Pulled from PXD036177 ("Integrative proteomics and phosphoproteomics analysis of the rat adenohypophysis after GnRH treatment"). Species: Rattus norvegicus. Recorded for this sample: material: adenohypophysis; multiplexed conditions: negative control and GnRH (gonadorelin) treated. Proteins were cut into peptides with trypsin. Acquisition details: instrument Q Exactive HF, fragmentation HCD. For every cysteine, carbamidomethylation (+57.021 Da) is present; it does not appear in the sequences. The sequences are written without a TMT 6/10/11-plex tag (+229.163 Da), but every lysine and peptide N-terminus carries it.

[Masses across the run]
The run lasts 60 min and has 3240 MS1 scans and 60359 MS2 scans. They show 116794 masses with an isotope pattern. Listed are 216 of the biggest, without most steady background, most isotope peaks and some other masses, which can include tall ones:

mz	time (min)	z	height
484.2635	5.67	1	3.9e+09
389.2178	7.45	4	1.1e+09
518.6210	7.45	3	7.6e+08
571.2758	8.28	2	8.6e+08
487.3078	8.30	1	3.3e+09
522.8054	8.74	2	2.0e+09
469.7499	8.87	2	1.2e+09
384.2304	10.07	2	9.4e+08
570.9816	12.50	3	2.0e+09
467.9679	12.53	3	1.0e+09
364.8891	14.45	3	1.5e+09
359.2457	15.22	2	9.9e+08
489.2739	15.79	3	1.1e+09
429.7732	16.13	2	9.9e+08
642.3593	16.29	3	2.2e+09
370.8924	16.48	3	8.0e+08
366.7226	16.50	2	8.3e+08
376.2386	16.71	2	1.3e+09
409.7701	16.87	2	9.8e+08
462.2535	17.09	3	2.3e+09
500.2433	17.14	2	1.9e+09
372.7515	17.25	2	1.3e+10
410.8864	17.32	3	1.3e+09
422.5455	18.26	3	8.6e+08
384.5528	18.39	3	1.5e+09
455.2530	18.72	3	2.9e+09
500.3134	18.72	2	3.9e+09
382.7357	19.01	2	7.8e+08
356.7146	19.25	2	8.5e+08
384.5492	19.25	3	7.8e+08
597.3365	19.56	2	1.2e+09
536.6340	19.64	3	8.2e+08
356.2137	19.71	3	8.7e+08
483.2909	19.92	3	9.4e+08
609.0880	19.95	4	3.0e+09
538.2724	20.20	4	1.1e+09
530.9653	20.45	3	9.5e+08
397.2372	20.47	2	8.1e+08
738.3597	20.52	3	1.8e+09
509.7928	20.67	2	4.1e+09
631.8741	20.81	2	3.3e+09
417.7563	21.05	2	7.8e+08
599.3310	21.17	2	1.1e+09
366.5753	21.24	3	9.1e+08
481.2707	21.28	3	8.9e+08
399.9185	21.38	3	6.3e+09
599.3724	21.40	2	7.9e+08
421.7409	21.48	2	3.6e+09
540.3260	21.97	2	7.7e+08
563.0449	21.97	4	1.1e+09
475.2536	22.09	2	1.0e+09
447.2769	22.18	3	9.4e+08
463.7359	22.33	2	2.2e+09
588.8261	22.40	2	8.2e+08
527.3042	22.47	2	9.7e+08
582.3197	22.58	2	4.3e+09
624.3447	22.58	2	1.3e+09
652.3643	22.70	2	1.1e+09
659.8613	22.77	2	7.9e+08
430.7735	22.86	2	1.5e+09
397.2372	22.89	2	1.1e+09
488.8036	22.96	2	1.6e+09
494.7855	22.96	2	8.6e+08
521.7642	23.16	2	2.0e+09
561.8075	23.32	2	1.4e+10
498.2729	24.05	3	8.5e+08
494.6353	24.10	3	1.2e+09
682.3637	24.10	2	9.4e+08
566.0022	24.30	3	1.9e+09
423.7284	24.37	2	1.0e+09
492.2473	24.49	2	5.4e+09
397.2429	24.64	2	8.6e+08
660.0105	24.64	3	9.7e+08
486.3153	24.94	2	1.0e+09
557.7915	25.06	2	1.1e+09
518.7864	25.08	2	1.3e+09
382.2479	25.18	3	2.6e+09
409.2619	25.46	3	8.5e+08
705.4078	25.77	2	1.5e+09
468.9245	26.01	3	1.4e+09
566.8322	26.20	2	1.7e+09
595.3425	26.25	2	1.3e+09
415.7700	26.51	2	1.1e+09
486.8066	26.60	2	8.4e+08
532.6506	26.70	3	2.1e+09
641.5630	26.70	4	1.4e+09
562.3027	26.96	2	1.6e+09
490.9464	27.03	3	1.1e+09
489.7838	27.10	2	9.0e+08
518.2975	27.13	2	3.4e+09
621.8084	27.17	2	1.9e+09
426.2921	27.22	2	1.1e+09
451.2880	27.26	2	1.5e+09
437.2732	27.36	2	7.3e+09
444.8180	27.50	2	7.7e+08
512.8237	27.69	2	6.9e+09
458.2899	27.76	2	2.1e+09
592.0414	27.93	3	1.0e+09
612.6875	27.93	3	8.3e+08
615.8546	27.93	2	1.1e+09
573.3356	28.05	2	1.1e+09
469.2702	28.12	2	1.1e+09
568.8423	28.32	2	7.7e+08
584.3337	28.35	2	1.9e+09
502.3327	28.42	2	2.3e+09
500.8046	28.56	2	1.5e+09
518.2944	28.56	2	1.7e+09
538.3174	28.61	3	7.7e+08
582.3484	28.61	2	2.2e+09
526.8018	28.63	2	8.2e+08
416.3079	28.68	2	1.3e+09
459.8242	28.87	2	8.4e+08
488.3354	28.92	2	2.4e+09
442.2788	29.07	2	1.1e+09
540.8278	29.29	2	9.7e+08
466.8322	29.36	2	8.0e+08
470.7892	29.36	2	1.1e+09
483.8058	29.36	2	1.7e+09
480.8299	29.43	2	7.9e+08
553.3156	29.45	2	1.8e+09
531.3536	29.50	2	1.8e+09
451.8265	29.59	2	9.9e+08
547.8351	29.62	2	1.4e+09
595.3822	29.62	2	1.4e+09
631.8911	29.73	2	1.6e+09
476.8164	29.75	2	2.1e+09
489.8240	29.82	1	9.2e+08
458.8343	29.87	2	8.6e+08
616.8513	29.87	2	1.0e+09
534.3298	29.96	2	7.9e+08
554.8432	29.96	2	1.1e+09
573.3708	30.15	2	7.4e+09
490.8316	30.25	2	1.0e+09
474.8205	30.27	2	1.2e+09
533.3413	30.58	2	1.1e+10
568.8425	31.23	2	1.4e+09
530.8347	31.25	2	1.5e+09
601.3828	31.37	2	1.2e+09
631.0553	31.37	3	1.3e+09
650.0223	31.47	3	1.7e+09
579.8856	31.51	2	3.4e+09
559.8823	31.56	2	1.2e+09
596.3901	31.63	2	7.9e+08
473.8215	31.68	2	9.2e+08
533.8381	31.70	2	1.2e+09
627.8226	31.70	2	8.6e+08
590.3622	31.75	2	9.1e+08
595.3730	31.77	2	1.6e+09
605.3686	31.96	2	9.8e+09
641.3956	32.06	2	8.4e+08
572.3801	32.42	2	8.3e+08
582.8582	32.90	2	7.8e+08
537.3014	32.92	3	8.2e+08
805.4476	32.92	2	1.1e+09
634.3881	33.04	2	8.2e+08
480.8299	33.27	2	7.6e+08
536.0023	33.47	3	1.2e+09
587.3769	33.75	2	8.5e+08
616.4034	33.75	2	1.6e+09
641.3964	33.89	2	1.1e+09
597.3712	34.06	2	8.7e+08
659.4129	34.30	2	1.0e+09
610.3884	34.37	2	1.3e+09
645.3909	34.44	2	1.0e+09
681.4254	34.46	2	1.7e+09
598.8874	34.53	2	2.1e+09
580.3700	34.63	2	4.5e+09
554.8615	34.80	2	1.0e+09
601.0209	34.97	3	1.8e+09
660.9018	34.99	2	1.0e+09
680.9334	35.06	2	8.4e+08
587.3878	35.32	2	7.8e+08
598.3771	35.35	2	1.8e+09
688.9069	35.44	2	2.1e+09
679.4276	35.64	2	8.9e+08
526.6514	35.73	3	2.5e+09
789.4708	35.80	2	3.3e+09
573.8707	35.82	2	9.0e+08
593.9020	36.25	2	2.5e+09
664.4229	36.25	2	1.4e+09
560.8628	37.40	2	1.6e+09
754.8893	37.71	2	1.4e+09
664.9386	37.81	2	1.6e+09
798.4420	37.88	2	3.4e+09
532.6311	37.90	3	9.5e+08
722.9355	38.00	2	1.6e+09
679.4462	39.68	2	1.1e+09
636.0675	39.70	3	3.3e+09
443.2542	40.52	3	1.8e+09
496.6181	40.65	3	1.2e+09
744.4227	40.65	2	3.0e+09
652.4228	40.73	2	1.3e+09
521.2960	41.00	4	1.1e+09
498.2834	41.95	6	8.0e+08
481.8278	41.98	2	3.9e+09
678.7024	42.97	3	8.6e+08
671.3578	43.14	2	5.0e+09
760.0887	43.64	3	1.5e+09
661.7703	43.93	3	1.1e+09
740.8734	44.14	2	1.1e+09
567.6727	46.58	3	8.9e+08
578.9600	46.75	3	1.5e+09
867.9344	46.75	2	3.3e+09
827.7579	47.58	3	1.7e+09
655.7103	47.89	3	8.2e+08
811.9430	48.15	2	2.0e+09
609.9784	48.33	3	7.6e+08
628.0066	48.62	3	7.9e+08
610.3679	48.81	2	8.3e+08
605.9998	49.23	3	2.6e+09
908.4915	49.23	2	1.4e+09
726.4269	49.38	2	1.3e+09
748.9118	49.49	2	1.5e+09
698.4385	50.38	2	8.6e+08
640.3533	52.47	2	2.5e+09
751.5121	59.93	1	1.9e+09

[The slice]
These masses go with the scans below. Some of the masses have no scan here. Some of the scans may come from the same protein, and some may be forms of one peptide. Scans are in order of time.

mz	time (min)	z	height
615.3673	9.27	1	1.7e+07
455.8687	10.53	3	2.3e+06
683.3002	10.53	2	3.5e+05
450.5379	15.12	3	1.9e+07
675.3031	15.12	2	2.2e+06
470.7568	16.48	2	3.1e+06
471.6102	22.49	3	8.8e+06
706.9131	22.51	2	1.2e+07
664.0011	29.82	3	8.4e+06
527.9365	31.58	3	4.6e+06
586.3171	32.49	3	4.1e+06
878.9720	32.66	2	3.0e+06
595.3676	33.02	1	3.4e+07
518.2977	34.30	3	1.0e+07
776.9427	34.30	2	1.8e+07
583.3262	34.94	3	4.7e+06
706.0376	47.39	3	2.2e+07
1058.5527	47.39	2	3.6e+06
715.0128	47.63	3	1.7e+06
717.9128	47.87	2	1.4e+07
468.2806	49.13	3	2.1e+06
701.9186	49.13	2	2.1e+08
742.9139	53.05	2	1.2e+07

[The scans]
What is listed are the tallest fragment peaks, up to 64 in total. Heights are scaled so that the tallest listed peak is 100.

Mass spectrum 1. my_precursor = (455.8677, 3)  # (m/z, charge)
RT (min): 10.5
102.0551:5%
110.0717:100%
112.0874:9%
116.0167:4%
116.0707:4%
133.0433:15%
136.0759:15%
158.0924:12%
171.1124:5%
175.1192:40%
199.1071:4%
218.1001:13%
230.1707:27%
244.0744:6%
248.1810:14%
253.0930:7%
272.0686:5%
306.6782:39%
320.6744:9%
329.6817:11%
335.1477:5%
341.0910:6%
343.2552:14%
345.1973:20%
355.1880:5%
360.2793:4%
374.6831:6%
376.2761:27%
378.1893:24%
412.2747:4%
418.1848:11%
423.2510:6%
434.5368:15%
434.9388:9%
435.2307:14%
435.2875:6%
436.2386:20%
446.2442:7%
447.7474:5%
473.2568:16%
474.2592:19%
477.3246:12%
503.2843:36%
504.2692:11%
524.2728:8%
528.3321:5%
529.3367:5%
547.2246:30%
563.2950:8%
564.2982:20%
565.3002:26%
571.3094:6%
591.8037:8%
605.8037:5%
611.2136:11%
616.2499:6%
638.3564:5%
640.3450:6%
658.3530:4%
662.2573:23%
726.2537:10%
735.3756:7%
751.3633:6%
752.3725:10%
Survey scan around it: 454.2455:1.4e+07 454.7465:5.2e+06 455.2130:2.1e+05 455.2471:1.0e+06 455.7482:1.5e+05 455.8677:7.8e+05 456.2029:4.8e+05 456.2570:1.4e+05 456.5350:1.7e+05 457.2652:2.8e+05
Explained peaks: 175.1192 y(1); 335.1477 y(2); 726.2537 y(5); 343.2552 b(1); 503.2843 b(2); 640.3450 b(3); 320.6744 b(3)^2; 378.1893 b(4)^2; 158.0924 y(1)-NH3; 418.1848 y(3)-CH4SO; 662.2573 y(5)-CH4SO; 434.5368 prec-CH4SO^3; 102.0551 immonium E; 110.0717 immonium H; 112.0874 immonium R-NH3; 133.0433 immonium C(cam); 230.1707 whole tag
Sequence: LCHN(deam)EM(ox)CR (prob. 0.98)

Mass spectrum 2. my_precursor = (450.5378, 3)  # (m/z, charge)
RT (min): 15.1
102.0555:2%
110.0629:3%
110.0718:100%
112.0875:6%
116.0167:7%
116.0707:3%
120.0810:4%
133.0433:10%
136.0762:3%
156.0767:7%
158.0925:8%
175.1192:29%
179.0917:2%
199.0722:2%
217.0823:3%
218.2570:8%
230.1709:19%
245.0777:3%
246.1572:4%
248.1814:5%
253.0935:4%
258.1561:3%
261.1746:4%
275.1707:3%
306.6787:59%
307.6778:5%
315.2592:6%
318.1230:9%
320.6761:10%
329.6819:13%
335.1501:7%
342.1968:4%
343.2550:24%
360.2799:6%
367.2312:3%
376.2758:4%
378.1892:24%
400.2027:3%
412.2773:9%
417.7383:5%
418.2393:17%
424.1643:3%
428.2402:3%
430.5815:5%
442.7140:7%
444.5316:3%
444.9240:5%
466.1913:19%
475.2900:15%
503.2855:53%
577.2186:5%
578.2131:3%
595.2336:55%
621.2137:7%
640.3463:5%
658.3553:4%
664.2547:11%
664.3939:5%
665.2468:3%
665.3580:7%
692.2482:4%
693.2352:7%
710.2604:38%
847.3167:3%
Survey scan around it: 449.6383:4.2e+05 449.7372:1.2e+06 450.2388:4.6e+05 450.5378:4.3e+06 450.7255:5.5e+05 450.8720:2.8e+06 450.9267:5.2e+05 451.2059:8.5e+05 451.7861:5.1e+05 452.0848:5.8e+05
Against scan 1, this peptide measures about 15.99 Da lighter. Shared peaks include that scan's b(1), b(2), b(3), b(3)^2, b(4)^2, y(1) and y(2). Shifted by that mass: scan 1's y(5) to 710.2604.
Explained peaks: 175.1192 y(1); 335.1501 y(2); 466.1913 y(3); 595.2336 y(4); 710.2604 y(5); 847.3167 y(6); 424.1643 y(6)^2; 343.2550 b(1); 503.2855 b(2); 640.3463 b(3); 320.6761 b(3)^2; 378.1892 b(4)^2; 442.7140 b(5)^2; 158.0925 y(1)-NH3; 318.1230 y(2)-NH3; 577.2186 y(4)-H2O; 578.2131 y(4)-NH3; 692.2482 y(5)-H2O; 693.2352 y(5)-NH3; 315.2592 a(1); 475.2900 a(2); 444.5316 prec-H2O^3; 217.0823 int. N(deam)E-CO; 245.0777 int. N(deam)E; 253.0935 int. HN(deam); 102.0555 immonium E; 110.0718 immonium H; 112.0875 immonium R-NH3; 133.0433 immonium C(cam); 230.1709 whole tag
Sequence: LCHN(deam)EMCR (prob. 0.99)

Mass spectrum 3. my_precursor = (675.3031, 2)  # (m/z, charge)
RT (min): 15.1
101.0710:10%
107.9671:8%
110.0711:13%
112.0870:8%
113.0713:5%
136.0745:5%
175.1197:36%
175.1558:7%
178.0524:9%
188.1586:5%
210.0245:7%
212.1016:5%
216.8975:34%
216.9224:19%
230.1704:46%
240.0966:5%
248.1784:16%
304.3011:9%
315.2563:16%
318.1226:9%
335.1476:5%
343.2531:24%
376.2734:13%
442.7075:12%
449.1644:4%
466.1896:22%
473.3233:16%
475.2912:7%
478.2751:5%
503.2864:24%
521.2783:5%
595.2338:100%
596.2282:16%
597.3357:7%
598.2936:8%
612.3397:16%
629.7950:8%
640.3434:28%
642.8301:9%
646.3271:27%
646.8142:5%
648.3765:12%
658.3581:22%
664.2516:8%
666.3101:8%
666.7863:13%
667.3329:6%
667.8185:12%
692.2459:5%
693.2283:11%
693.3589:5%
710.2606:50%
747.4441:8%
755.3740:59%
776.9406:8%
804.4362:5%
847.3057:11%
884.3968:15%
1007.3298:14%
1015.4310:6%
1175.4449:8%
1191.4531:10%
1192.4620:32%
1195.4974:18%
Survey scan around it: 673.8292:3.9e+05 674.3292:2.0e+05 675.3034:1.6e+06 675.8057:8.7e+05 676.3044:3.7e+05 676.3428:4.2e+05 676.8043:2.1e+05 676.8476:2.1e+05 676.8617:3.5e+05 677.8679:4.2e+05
Same neutral mass as scan 2, at another charge and at about the same time. Shared peaks include scan 2's b(3), b(5)^2, y(1), y(2), y(3), y(4), y(5) and y(6).
Explained peaks: 175.1197 y(1); 335.1476 y(2); 466.1896 y(3); 595.2338 y(4); 710.2606 y(5); 847.3057 y(6); 1007.3298 y(7); 343.2531 b(1); 503.2864 b(2); 640.3434 b(3); 755.3740 b(4); 884.3968 b(5); 442.7075 b(5)^2; 318.1226 y(2)-NH3; 449.1644 y(3)-NH3; 692.2459 y(5)-H2O; 693.2283 y(5)-NH3; 315.2563 a(1); 475.2912 a(2); 612.3397 a(3); 666.7863 prec-NH3^2; 110.0711 immonium H; 112.0870 immonium R-NH3; 230.1704 whole tag
Sequence: LCHN(deam)EMCR (prob. 0.99)

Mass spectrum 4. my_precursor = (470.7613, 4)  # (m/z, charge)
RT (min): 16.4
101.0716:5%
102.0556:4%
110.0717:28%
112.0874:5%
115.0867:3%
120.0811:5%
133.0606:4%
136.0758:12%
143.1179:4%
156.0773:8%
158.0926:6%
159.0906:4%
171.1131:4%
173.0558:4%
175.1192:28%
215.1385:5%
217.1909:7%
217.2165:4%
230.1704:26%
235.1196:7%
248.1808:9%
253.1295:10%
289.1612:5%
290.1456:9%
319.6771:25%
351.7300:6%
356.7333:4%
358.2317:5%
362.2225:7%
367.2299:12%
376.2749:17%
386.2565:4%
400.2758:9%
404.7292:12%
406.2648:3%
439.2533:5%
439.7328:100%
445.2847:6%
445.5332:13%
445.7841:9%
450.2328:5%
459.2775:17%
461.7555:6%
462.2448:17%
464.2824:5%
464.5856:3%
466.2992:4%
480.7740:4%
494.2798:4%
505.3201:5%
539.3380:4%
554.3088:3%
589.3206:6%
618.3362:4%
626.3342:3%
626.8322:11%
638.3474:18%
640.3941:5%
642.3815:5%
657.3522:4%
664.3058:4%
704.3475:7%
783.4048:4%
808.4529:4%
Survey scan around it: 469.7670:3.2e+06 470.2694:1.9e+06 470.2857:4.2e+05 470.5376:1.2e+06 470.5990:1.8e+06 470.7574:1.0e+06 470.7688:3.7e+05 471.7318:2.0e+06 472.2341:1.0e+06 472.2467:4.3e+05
Explained peaks: none made
Sequence: not identified

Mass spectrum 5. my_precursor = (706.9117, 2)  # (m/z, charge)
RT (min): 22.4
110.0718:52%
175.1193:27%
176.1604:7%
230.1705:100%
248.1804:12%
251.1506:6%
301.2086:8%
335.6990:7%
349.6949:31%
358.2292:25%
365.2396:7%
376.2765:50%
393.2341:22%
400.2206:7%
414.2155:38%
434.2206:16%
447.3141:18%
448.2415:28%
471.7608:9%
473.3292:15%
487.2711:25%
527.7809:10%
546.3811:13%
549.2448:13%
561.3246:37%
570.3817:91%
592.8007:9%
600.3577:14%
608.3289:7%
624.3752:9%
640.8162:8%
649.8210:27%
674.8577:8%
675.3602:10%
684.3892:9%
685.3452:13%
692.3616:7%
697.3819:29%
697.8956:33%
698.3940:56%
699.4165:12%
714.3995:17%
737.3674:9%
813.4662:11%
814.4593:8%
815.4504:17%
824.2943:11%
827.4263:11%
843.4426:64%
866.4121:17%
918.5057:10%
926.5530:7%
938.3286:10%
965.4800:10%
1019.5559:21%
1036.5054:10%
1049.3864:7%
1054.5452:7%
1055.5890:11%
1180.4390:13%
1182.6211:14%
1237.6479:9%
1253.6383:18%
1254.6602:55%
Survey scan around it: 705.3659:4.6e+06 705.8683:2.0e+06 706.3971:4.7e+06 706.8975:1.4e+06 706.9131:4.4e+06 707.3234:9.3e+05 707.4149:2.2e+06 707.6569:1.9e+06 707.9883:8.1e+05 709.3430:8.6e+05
Explained peaks: 376.2765 y(1); 473.3292 y(2); 570.3817 y(3); 813.4662 y(5); 926.5530 y(6); 1055.5890 y(7); 358.2292 b(1); 487.2711 b(2); 600.3577 b(3); 714.3995 b(4); 843.4426 b(5); 815.4504 a(5); 698.3940 prec-NH3^2; 230.1705 whole tag
Sequence: QELNEPPK (prob. 0.99)

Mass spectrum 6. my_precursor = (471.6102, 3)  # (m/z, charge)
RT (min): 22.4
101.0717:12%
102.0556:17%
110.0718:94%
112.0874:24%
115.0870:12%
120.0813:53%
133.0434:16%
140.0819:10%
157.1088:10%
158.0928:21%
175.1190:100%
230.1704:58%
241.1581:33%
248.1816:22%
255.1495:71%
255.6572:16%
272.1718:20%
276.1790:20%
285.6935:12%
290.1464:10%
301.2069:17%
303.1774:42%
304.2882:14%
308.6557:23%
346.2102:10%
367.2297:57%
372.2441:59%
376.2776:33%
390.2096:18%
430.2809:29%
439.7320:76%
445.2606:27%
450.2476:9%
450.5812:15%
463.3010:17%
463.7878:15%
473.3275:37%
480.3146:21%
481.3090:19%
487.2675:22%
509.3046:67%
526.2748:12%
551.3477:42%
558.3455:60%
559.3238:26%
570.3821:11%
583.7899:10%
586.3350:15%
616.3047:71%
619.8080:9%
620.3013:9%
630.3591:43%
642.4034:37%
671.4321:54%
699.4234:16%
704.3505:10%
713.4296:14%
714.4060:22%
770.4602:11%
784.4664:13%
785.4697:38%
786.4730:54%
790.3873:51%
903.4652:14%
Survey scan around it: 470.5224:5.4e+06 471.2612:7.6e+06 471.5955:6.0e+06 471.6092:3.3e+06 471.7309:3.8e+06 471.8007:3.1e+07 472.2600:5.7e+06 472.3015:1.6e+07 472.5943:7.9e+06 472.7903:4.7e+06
Same neutral mass as scan 5, at another charge and at about the same time. The peaks in common include scan 5's b(2), b(4), y(1), y(2) and y(3).
Explained peaks: 376.2776 y(1); 473.3275 y(2); 570.3821 y(3); 285.6935 y(3)^2; 699.4234 y(4); 463.7878 y(6)^2; 487.2675 b(2); 714.4060 b(4); 101.0717 immonium Q; 102.0556 immonium E; 230.1704 whole tag
Sequence: QELNEPPK (prob. 0.90)
Looks chimeric with: AAHLCAEAALR/3 at m/z 471.26, with 175.1190 y(1); 372.2441 b(2); 430.2809 y(4); 509.3046 b(3); 559.3238 y(5); 630.3591 y(6); 790.3873 y(7)

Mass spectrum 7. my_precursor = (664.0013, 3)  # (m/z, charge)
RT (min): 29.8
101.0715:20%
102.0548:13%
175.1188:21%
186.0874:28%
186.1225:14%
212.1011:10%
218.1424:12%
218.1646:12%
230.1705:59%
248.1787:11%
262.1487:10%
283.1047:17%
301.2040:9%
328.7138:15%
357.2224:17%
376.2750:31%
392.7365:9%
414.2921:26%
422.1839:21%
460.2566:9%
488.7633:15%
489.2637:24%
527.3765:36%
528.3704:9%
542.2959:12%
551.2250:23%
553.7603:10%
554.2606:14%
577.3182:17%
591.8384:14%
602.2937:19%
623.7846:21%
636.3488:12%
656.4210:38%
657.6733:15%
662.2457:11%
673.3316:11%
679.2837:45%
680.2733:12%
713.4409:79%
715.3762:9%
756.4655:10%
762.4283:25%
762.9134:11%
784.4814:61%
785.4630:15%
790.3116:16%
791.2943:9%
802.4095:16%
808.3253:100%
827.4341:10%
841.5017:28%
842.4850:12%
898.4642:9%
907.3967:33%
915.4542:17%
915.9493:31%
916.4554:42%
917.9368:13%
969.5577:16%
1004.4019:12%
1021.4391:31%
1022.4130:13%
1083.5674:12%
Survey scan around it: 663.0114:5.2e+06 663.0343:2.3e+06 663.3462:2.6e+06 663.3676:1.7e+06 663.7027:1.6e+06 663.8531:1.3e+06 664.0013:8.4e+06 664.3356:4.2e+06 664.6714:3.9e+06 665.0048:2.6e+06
Explained peaks: 175.1188 y(1); 262.1487 y(2); 422.1839 y(3); 551.2250 y(4); 679.2837 y(5); 808.3253 y(6); 907.3967 y(7); 1021.4391 y(8); 301.2040 b(1); 414.2921 b(2); 527.3765 b(3); 656.4210 b(4); 713.4409 b(5); 784.4814 b(6); 841.5017 b(7); 969.5577 b(8); 790.3116 y(6)-H2O; 791.2943 y(6)-NH3; 1004.4019 y(8)-NH3; 186.0874 int. GQ; 101.0715 immonium Q; 102.0548 immonium E; 230.1705 whole tag
Sequence: AILEGAGQNVEQECSR (prob. 0.99)

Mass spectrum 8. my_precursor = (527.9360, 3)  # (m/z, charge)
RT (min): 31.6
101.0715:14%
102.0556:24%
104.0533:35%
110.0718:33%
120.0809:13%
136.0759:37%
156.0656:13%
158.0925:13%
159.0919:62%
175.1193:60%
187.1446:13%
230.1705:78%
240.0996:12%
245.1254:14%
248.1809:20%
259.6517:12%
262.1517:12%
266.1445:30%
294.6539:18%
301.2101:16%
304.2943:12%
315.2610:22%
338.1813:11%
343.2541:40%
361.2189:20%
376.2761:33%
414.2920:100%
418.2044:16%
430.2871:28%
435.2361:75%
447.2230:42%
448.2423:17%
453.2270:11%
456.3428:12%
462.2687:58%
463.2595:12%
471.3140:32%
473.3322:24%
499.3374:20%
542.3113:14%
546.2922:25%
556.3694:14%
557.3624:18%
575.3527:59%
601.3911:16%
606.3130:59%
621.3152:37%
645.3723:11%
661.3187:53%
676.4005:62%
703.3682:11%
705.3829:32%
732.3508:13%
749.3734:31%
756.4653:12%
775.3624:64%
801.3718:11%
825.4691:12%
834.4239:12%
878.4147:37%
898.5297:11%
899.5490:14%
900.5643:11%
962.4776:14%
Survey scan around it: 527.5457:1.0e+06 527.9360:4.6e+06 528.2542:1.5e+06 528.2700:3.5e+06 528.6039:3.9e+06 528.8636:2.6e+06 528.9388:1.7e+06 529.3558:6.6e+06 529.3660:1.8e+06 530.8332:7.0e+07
Explained peaks: 175.1193 y(1); 262.1517 y(2); 361.2189 y(3); 462.2687 y(4); 575.3527 y(5); 676.4005 y(6); 447.2230 b(2); 546.2922 b(3); 661.3187 b(4); 775.3624 b(5); 158.0925 y(1)-NH3; 245.1254 y(2)-NH3; 104.0533 immonium M; 230.1705 whole tag
Sequence: GCVDNMTLTVSR (prob. 0.99)
Looks chimeric with: AM(ox)TGVEQWPYR/3 at m/z 528.27, with 338.1813 y(2); 435.2361 y(3); 448.2423 b(2); 606.3130 b(4); 621.3152 y(4); 705.3829 b(5); 749.3734 y(5); 834.4239 b(6); 878.4147 y(6); 962.4776 b(7)

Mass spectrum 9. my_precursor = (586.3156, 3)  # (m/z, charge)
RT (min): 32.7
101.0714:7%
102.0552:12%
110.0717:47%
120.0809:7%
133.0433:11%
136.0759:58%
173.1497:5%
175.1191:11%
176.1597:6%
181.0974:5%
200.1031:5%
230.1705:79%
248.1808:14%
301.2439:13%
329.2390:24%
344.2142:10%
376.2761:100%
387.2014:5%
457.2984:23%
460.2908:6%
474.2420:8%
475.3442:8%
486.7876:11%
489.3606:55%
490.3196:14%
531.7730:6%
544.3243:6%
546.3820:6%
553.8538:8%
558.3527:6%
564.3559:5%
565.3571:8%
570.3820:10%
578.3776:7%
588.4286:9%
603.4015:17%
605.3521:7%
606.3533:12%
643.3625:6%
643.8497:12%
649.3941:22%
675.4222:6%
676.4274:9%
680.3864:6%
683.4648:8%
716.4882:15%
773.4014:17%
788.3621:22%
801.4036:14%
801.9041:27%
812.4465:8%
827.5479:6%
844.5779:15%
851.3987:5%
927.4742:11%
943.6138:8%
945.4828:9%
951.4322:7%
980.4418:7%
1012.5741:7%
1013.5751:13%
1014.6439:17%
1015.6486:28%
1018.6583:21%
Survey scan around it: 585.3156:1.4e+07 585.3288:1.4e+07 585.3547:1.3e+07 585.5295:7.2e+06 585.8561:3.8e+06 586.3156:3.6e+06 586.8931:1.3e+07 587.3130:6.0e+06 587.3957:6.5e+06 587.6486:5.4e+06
Explained peaks: 376.2761 y(1); 489.3606 y(2); 649.3941 y(3); 812.4465 y(4); 344.2142 b(1); 457.2984 b(2); 544.3243 b(3); 773.4014 b(5); 945.4828 b(7); 927.4742 b(7)-H2O; 133.0433 immonium C(cam); 136.0759 immonium Y; 230.1705 whole tag
Sequence: NISNDATYCIK (prob. 0.99)

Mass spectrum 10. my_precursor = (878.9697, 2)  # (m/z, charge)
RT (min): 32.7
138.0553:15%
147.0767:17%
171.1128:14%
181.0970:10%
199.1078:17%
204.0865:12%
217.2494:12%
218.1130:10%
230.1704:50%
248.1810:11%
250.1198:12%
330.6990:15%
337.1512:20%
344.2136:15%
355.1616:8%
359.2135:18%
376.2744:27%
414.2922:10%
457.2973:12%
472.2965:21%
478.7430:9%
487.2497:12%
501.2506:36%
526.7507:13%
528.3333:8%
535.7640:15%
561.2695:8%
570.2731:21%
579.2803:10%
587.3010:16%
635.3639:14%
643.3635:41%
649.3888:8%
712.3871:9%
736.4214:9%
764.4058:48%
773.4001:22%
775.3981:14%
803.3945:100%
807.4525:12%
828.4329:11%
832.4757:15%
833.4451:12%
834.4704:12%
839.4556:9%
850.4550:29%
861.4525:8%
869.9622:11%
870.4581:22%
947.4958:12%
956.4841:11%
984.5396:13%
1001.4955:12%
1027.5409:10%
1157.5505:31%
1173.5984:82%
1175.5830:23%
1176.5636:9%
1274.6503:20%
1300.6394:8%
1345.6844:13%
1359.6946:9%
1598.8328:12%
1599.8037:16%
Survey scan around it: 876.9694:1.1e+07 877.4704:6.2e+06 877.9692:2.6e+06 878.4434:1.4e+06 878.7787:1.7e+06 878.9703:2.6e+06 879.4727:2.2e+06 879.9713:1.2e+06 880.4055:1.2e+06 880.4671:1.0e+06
Same neutral mass as scan 9, at another charge and at about the same time. Shared peaks include scan 9's b(1), b(2), b(5), y(1) and y(3).
Explained peaks: 376.2744 y(1); 649.3888 y(3); 984.5396 y(6); 1300.6394 y(9); 344.2136 b(1); 457.2973 b(2); 773.4001 b(5); 869.9622 prec-H2O^2; 870.4581 prec-NH3^2; 230.1704 whole tag
Sequence: NISNDATYCIK (prob. 0.90)

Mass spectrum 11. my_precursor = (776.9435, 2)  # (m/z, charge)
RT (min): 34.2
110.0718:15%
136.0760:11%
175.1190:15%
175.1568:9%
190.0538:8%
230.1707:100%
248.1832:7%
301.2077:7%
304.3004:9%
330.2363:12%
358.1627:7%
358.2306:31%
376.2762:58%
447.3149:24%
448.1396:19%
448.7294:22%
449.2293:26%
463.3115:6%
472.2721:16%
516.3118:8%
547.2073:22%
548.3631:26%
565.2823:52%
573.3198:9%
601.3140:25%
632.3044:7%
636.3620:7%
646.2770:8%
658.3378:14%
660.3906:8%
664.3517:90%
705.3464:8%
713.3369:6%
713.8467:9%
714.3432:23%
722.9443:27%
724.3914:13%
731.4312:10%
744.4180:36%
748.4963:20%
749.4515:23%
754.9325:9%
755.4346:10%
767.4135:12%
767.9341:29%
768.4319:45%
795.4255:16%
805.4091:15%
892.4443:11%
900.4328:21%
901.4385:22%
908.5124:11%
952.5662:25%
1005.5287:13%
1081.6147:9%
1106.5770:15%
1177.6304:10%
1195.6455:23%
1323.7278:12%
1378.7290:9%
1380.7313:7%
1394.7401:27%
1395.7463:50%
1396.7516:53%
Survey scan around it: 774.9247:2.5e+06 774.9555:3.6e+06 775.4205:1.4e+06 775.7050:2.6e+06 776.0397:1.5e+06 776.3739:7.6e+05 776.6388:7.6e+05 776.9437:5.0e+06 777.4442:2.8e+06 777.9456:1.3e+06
Explained peaks: 376.2762 y(1); 447.3149 y(2); 548.3631 y(3); 952.5662 y(7); 1081.6147 y(8); 1195.6455 y(9); 358.2306 b(1); 472.2721 b(2); 601.3140 b(3); 658.3378 b(4); 805.4091 b(5); 892.4443 b(6); 1005.5287 b(7); 1106.5770 b(8); 1177.6304 y(9)-H2O; 330.2363 a(1); 573.3198 a(3); 767.9341 prec-H2O^2; 768.4319 prec-NH3^2; 230.1707 whole tag
Sequence: QNEGFSLTAK (prob. 0.99)

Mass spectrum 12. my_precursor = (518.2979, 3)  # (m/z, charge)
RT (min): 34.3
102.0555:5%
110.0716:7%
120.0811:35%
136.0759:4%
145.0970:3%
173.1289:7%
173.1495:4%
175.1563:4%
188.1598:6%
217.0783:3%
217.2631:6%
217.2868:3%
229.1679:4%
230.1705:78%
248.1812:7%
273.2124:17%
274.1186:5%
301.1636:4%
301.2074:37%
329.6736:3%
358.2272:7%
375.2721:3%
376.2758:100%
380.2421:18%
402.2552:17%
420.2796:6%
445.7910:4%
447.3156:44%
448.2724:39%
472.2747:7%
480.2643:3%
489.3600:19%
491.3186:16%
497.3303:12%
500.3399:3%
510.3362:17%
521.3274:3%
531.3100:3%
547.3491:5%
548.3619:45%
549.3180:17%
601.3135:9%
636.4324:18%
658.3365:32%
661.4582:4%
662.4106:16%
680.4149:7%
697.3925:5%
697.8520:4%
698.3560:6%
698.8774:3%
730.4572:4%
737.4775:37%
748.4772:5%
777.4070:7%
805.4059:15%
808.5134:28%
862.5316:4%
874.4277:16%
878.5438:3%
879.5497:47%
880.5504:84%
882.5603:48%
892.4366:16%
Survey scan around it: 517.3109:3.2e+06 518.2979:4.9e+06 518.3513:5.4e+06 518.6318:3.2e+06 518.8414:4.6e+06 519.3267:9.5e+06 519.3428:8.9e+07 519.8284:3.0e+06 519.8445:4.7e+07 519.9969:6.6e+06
Same neutral mass as scan 11, in a different charge state and at about the same time. The peaks in common include scan 11's b(2), b(3), b(4), b(5), b(6), y(1), y(2) and y(3).
Explained peaks: 376.2758 y(1); 447.3156 y(2); 548.3619 y(3); 748.4772 y(5); 448.2724 y(6)^2; 358.2272 b(1); 472.2747 b(2); 601.3135 b(3); 658.3365 b(4); 805.4059 b(5); 892.4366 b(6); 874.4277 b(6)-H2O; 777.4070 a(5); 102.0555 immonium E; 120.0811 immonium F; 230.1705 whole tag
Sequence: QNEGFSLTAK (prob. 0.99)

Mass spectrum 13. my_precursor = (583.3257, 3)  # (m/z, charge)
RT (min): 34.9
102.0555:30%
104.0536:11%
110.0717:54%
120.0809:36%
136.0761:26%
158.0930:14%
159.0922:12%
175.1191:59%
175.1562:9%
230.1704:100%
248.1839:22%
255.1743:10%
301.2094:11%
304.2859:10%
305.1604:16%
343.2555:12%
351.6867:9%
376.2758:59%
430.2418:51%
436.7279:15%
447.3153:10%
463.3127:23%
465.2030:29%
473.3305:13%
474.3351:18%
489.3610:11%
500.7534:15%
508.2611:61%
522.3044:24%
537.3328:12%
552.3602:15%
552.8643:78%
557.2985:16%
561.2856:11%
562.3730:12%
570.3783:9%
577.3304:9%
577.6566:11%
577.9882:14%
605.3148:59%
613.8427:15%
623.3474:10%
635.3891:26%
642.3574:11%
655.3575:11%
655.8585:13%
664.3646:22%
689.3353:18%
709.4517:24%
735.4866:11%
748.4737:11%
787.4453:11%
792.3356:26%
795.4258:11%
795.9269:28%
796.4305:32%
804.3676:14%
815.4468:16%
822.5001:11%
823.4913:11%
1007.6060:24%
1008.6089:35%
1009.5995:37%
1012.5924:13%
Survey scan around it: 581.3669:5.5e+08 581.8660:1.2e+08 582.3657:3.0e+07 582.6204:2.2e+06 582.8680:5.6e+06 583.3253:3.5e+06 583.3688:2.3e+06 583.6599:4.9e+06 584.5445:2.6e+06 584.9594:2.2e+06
Explained peaks: 175.1191 y(1); 522.3044 y(4); 635.3891 y(5); 748.4737 y(6); 436.7279 b(5)^2; 500.7534 b(6)^2; 557.2985 b(7)^2; 613.8427 b(8)^2; 664.3646 b(9)^2; 158.0930 y(1)-NH3; 305.1604 y(2)-NH3; 655.3575 b(9)-H2O^2; 655.8585 b(9)-NH3^2; 577.3304 prec-H2O^3; 577.6566 prec-NH3^3; 102.0555 immonium E; 120.0809 immonium F; 230.1704 whole tag; 577.9882 prec-NH3^3 iso1
Sequence: NNREEQIITVFR (prob. 0.99)

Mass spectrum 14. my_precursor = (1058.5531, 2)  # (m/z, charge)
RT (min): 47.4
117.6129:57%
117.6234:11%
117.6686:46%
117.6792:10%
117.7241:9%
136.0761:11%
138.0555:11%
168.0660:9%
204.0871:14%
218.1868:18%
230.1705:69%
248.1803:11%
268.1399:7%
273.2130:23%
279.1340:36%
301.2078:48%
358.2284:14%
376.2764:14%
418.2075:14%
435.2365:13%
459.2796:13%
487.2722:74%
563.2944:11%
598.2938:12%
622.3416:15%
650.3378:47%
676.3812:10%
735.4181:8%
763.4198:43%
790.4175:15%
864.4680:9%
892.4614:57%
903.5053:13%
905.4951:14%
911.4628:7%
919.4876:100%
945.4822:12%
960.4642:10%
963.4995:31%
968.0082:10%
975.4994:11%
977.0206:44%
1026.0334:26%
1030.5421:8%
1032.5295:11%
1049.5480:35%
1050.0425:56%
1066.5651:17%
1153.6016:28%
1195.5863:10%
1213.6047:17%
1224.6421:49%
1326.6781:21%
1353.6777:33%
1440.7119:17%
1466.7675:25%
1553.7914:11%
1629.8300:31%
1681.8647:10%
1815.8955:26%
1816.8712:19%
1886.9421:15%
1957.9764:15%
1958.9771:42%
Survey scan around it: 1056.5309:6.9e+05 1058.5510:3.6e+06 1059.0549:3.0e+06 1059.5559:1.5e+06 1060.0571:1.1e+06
Explained peaks: 279.1340 y(2); 435.2365 y(3); 563.2944 y(4); 676.3812 y(5); 790.4175 y(6); 903.5053 y(7); 1066.5651 y(8); 1153.6016 y(9); 1224.6421 y(10); 1353.6777 y(11); 1466.7675 y(12); 1629.8300 y(13); 1815.8955 y(15); 301.2078 b(1); 358.2284 b(2); 487.2722 b(3); 650.3378 b(4); 763.4198 b(5); 892.4614 b(6); 963.4995 b(7); 1213.6047 b(9); 1326.6781 b(10); 1440.7119 b(11); 1681.8647 b(13); 919.4876 b(14)^2; 968.0082 b(15)^2; 418.2075 y(3)-NH3; 945.4822 b(7)-H2O; 1032.5295 b(8)-H2O; 1195.5863 b(9)-H2O; 273.2130 a(1); 459.2796 a(3); 622.3416 a(4); 864.4680 a(6); 1049.5480 prec-H2O^2; 1050.0425 prec-NH3^2; 136.0761 immonium Y; 230.1705 whole tag
Sequence: AGEYLEASYLNLQRPY (prob. 0.99)

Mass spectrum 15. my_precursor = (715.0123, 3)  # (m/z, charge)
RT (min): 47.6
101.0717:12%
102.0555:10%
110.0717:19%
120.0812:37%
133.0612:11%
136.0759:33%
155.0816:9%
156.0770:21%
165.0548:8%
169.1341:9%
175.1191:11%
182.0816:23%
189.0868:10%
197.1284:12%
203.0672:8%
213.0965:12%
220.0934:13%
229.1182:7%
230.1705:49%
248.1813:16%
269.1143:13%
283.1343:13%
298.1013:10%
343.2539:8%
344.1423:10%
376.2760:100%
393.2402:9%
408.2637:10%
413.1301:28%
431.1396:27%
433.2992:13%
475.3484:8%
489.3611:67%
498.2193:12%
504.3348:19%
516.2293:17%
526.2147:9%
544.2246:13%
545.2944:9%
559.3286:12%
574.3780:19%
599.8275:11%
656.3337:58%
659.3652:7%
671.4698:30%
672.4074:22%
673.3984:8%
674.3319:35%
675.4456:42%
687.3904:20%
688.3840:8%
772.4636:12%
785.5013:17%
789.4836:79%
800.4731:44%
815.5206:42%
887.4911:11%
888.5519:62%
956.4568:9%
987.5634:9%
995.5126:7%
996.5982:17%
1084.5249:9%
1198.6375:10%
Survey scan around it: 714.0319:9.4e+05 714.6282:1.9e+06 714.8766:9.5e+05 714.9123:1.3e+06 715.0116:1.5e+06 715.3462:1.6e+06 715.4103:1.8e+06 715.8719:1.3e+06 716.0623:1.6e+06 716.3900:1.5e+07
Explained peaks: 182.0816 y(1); 269.1143 y(2); 545.2944 b(2); 674.3319 b(3); 956.4568 b(6); 1084.5249 b(7); 656.3337 b(3)-H2O; 101.0717 immonium Q; 102.0555 immonium E; 136.0759 immonium Y; 230.1705 whole tag
Sequence: WEEPGQQLYNVEATSY (prob. 0.80)

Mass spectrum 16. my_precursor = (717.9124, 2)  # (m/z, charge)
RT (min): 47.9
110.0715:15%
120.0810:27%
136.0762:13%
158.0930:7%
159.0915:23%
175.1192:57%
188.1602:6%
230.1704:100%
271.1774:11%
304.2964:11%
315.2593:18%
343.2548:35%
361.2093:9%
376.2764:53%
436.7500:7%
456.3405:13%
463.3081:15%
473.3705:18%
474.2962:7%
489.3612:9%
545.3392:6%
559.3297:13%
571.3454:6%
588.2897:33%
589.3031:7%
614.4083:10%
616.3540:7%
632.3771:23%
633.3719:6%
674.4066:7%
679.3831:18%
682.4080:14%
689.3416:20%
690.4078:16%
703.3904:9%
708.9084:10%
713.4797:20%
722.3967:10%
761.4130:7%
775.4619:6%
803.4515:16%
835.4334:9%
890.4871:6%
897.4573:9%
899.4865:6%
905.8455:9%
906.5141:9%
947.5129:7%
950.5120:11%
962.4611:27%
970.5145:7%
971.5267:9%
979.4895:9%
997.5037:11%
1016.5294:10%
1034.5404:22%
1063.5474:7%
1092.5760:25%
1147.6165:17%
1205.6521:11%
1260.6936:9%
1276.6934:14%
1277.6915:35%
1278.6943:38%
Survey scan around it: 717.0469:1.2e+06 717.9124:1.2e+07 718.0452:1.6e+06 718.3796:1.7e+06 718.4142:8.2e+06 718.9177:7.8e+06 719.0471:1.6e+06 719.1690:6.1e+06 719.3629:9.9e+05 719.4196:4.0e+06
Explained peaks: 175.1192 y(1); 545.3392 y(5); 632.3771 y(6); 761.4130 y(7); 979.4895 y(8); 1092.5760 y(9); 343.2548 b(1); 456.3405 b(2); 674.4066 b(3); 803.4515 b(4); 890.4871 b(5); 947.5129 b(6); 1034.5404 b(7); 1147.6165 b(8); 1260.6936 b(9); 158.0930 y(1)-NH3; 271.1774 y(2)-NH3; 962.4611 y(8)-NH3; 1016.5294 b(7)-H2O; 315.2593 a(1); 775.4619 a(4); 708.9084 prec-H2O^2; 159.0915 immonium W; 230.1704 whole tag
Sequence: LLW(diox)ESGSLLR (prob. 0.90)

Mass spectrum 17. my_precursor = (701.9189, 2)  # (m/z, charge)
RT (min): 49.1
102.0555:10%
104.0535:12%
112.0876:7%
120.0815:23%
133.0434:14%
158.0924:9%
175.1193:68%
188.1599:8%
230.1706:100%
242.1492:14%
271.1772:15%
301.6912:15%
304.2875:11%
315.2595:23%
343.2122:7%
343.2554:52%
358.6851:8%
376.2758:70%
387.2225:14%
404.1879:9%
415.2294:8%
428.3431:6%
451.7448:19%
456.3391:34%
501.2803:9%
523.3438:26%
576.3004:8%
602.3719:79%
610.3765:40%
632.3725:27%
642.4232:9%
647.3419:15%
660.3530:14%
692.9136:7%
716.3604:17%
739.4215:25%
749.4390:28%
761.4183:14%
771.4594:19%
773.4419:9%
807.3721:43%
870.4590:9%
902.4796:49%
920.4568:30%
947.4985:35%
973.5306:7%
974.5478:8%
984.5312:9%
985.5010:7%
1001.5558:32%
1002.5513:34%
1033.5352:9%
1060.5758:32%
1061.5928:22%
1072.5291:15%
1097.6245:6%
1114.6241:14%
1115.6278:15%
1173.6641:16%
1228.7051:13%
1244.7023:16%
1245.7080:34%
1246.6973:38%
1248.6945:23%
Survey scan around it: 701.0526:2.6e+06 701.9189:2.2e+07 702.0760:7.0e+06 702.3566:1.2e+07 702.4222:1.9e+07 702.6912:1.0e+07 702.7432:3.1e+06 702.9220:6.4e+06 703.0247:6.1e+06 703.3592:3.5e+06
Compared with scan 16, the neutral mass is about 31.99 Da lighter. Recurring here: scan 16's b(1), b(2), y(1), y(6) and y(7). Moved by the same mass: that scan's b(3) to 642.4232, b(4) to 771.4594, b(7) to 1002.5513, b(8) to 1115.6278, b(9) to 1228.7051.
Explained peaks: 175.1193 y(1); 632.3725 y(6); 761.4183 y(7); 947.4985 y(8); 1060.5758 y(9); 343.2554 b(1); 456.3391 b(2); 642.4232 b(3); 771.4594 b(4); 1002.5513 b(7); 1115.6278 b(8); 1228.7051 b(9); 158.0924 y(1)-NH3; 271.1772 y(2)-NH3; 984.5312 b(7)-H2O; 1097.6245 b(8)-H2O; 315.2595 a(1); 428.3431 a(2); 974.5478 a(7); 692.9136 prec-H2O^2; 102.0555 immonium E; 112.0876 immonium R-NH3; 230.1706 whole tag
Sequence: LLWESGSLLR (prob. 0.99)
Looks chimeric with: SQASGIEVIQLFPEK/3 at m/z 702.07, with 376.2758 y(1); 602.3719 y(3); 660.3530 b(5); 749.4390 y(4); 773.4419 b(6); 902.4796 b(7)

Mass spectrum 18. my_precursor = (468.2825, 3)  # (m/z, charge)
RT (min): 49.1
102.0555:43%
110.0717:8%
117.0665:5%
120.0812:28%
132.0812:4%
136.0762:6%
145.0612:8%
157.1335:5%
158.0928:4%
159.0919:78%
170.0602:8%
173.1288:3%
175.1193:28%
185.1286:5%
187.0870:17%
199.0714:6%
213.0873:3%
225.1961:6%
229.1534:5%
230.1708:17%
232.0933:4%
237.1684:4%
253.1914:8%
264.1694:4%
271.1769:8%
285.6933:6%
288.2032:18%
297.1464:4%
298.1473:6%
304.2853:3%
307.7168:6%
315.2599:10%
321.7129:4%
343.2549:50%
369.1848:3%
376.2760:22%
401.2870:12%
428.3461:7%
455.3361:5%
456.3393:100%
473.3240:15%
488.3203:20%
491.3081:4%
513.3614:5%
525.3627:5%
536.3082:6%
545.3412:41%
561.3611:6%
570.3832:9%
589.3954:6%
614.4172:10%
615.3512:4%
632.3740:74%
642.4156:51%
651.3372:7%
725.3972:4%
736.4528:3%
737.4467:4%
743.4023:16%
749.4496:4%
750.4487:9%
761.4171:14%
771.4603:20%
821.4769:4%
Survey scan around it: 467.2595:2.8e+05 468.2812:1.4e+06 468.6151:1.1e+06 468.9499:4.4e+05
The same neutral mass as scan 17, at another charge and at about the same time. Shared peaks include that scan's b(1), b(2), b(3), b(4), y(1), y(6) and y(7).
Explained peaks: 175.1193 y(1); 288.2032 y(2); 401.2870 y(3); 488.3203 y(4); 545.3412 y(5); 632.3740 y(6); 761.4171 y(7); 343.2549 b(1); 456.3393 b(2); 642.4156 b(3); 771.4603 b(4); 158.0928 y(1)-NH3; 271.1769 y(2)-NH3; 264.1694 y(5)-H2O^2; 615.3512 y(6)-NH3; 743.4023 y(7)-H2O; 315.2599 a(1); 428.3461 a(2); 117.0665 int. SG-CO; 145.0612 int. SG; 232.0933 int. SGS; 102.0555 immonium E; 159.0919 immonium W; 230.1708 whole tag
Sequence: LLWESGSLLR (prob. 0.99)

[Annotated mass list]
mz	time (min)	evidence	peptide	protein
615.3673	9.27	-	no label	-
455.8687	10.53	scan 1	LCHN(deam)EM(ox)CR	C3
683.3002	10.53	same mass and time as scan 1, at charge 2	LCHN(deam)EM(ox)CR	C3
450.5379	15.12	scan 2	LCHN(deam)EMCR	C3
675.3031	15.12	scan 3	LCHN(deam)EMCR	C3
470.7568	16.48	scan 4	no label	-
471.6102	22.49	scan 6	QELNEPPK	Pdlim1
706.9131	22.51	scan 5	QELNEPPK	Pdlim1
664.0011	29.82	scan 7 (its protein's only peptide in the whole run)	AILEGAGQNVEQECSR	Parp14 (rests on one peptide)
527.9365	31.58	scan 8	GCVDNMTLTVSR	Pdlim1
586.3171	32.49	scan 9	NISNDATYCIK	Lactb2
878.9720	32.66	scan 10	NISNDATYCIK	Lactb2
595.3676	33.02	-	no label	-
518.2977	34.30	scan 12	QNEGFSLTAK	C3
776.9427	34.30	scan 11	QNEGFSLTAK	C3
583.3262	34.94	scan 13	NNREEQIITVFR	Lactb2
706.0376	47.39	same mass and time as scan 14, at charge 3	AGEYLEASYLNLQRPY	C3
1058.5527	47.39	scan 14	AGEYLEASYLNLQRPY	C3
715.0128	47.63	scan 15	WEEPGQQLYNVEATSY (uncertain)	C3, if the peptide is right
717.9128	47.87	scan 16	LLW(diox)ESGSLLR	C3
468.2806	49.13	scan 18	LLWESGSLLR	C3
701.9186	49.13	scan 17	LLWESGSLLR	C3
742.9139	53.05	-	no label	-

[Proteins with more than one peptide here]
- Scans 1, 2, 3, 11, 12, 14, 16, 17 and 18: 4 peptides of Complement C3 (C3, P01026). These scans cover residues 1172-1187, 1311-1320, 1326-1335 and 1505-1512 of its 1663 residues. Scan 15 may belong here too.
- Scans 5, 6 and 8: 2 peptides of PDZ and LIM domain protein 1 (Pdlim1, P52944). These scans cover residues 72-83 and 202-209 of its 327 residues.
- Scans 9, 10 and 13: 2 peptides of Endoribonuclease LACTB2 (Lactb2, Q561R9). These scans cover residues 92-102 and 218-229 of its 288 residues.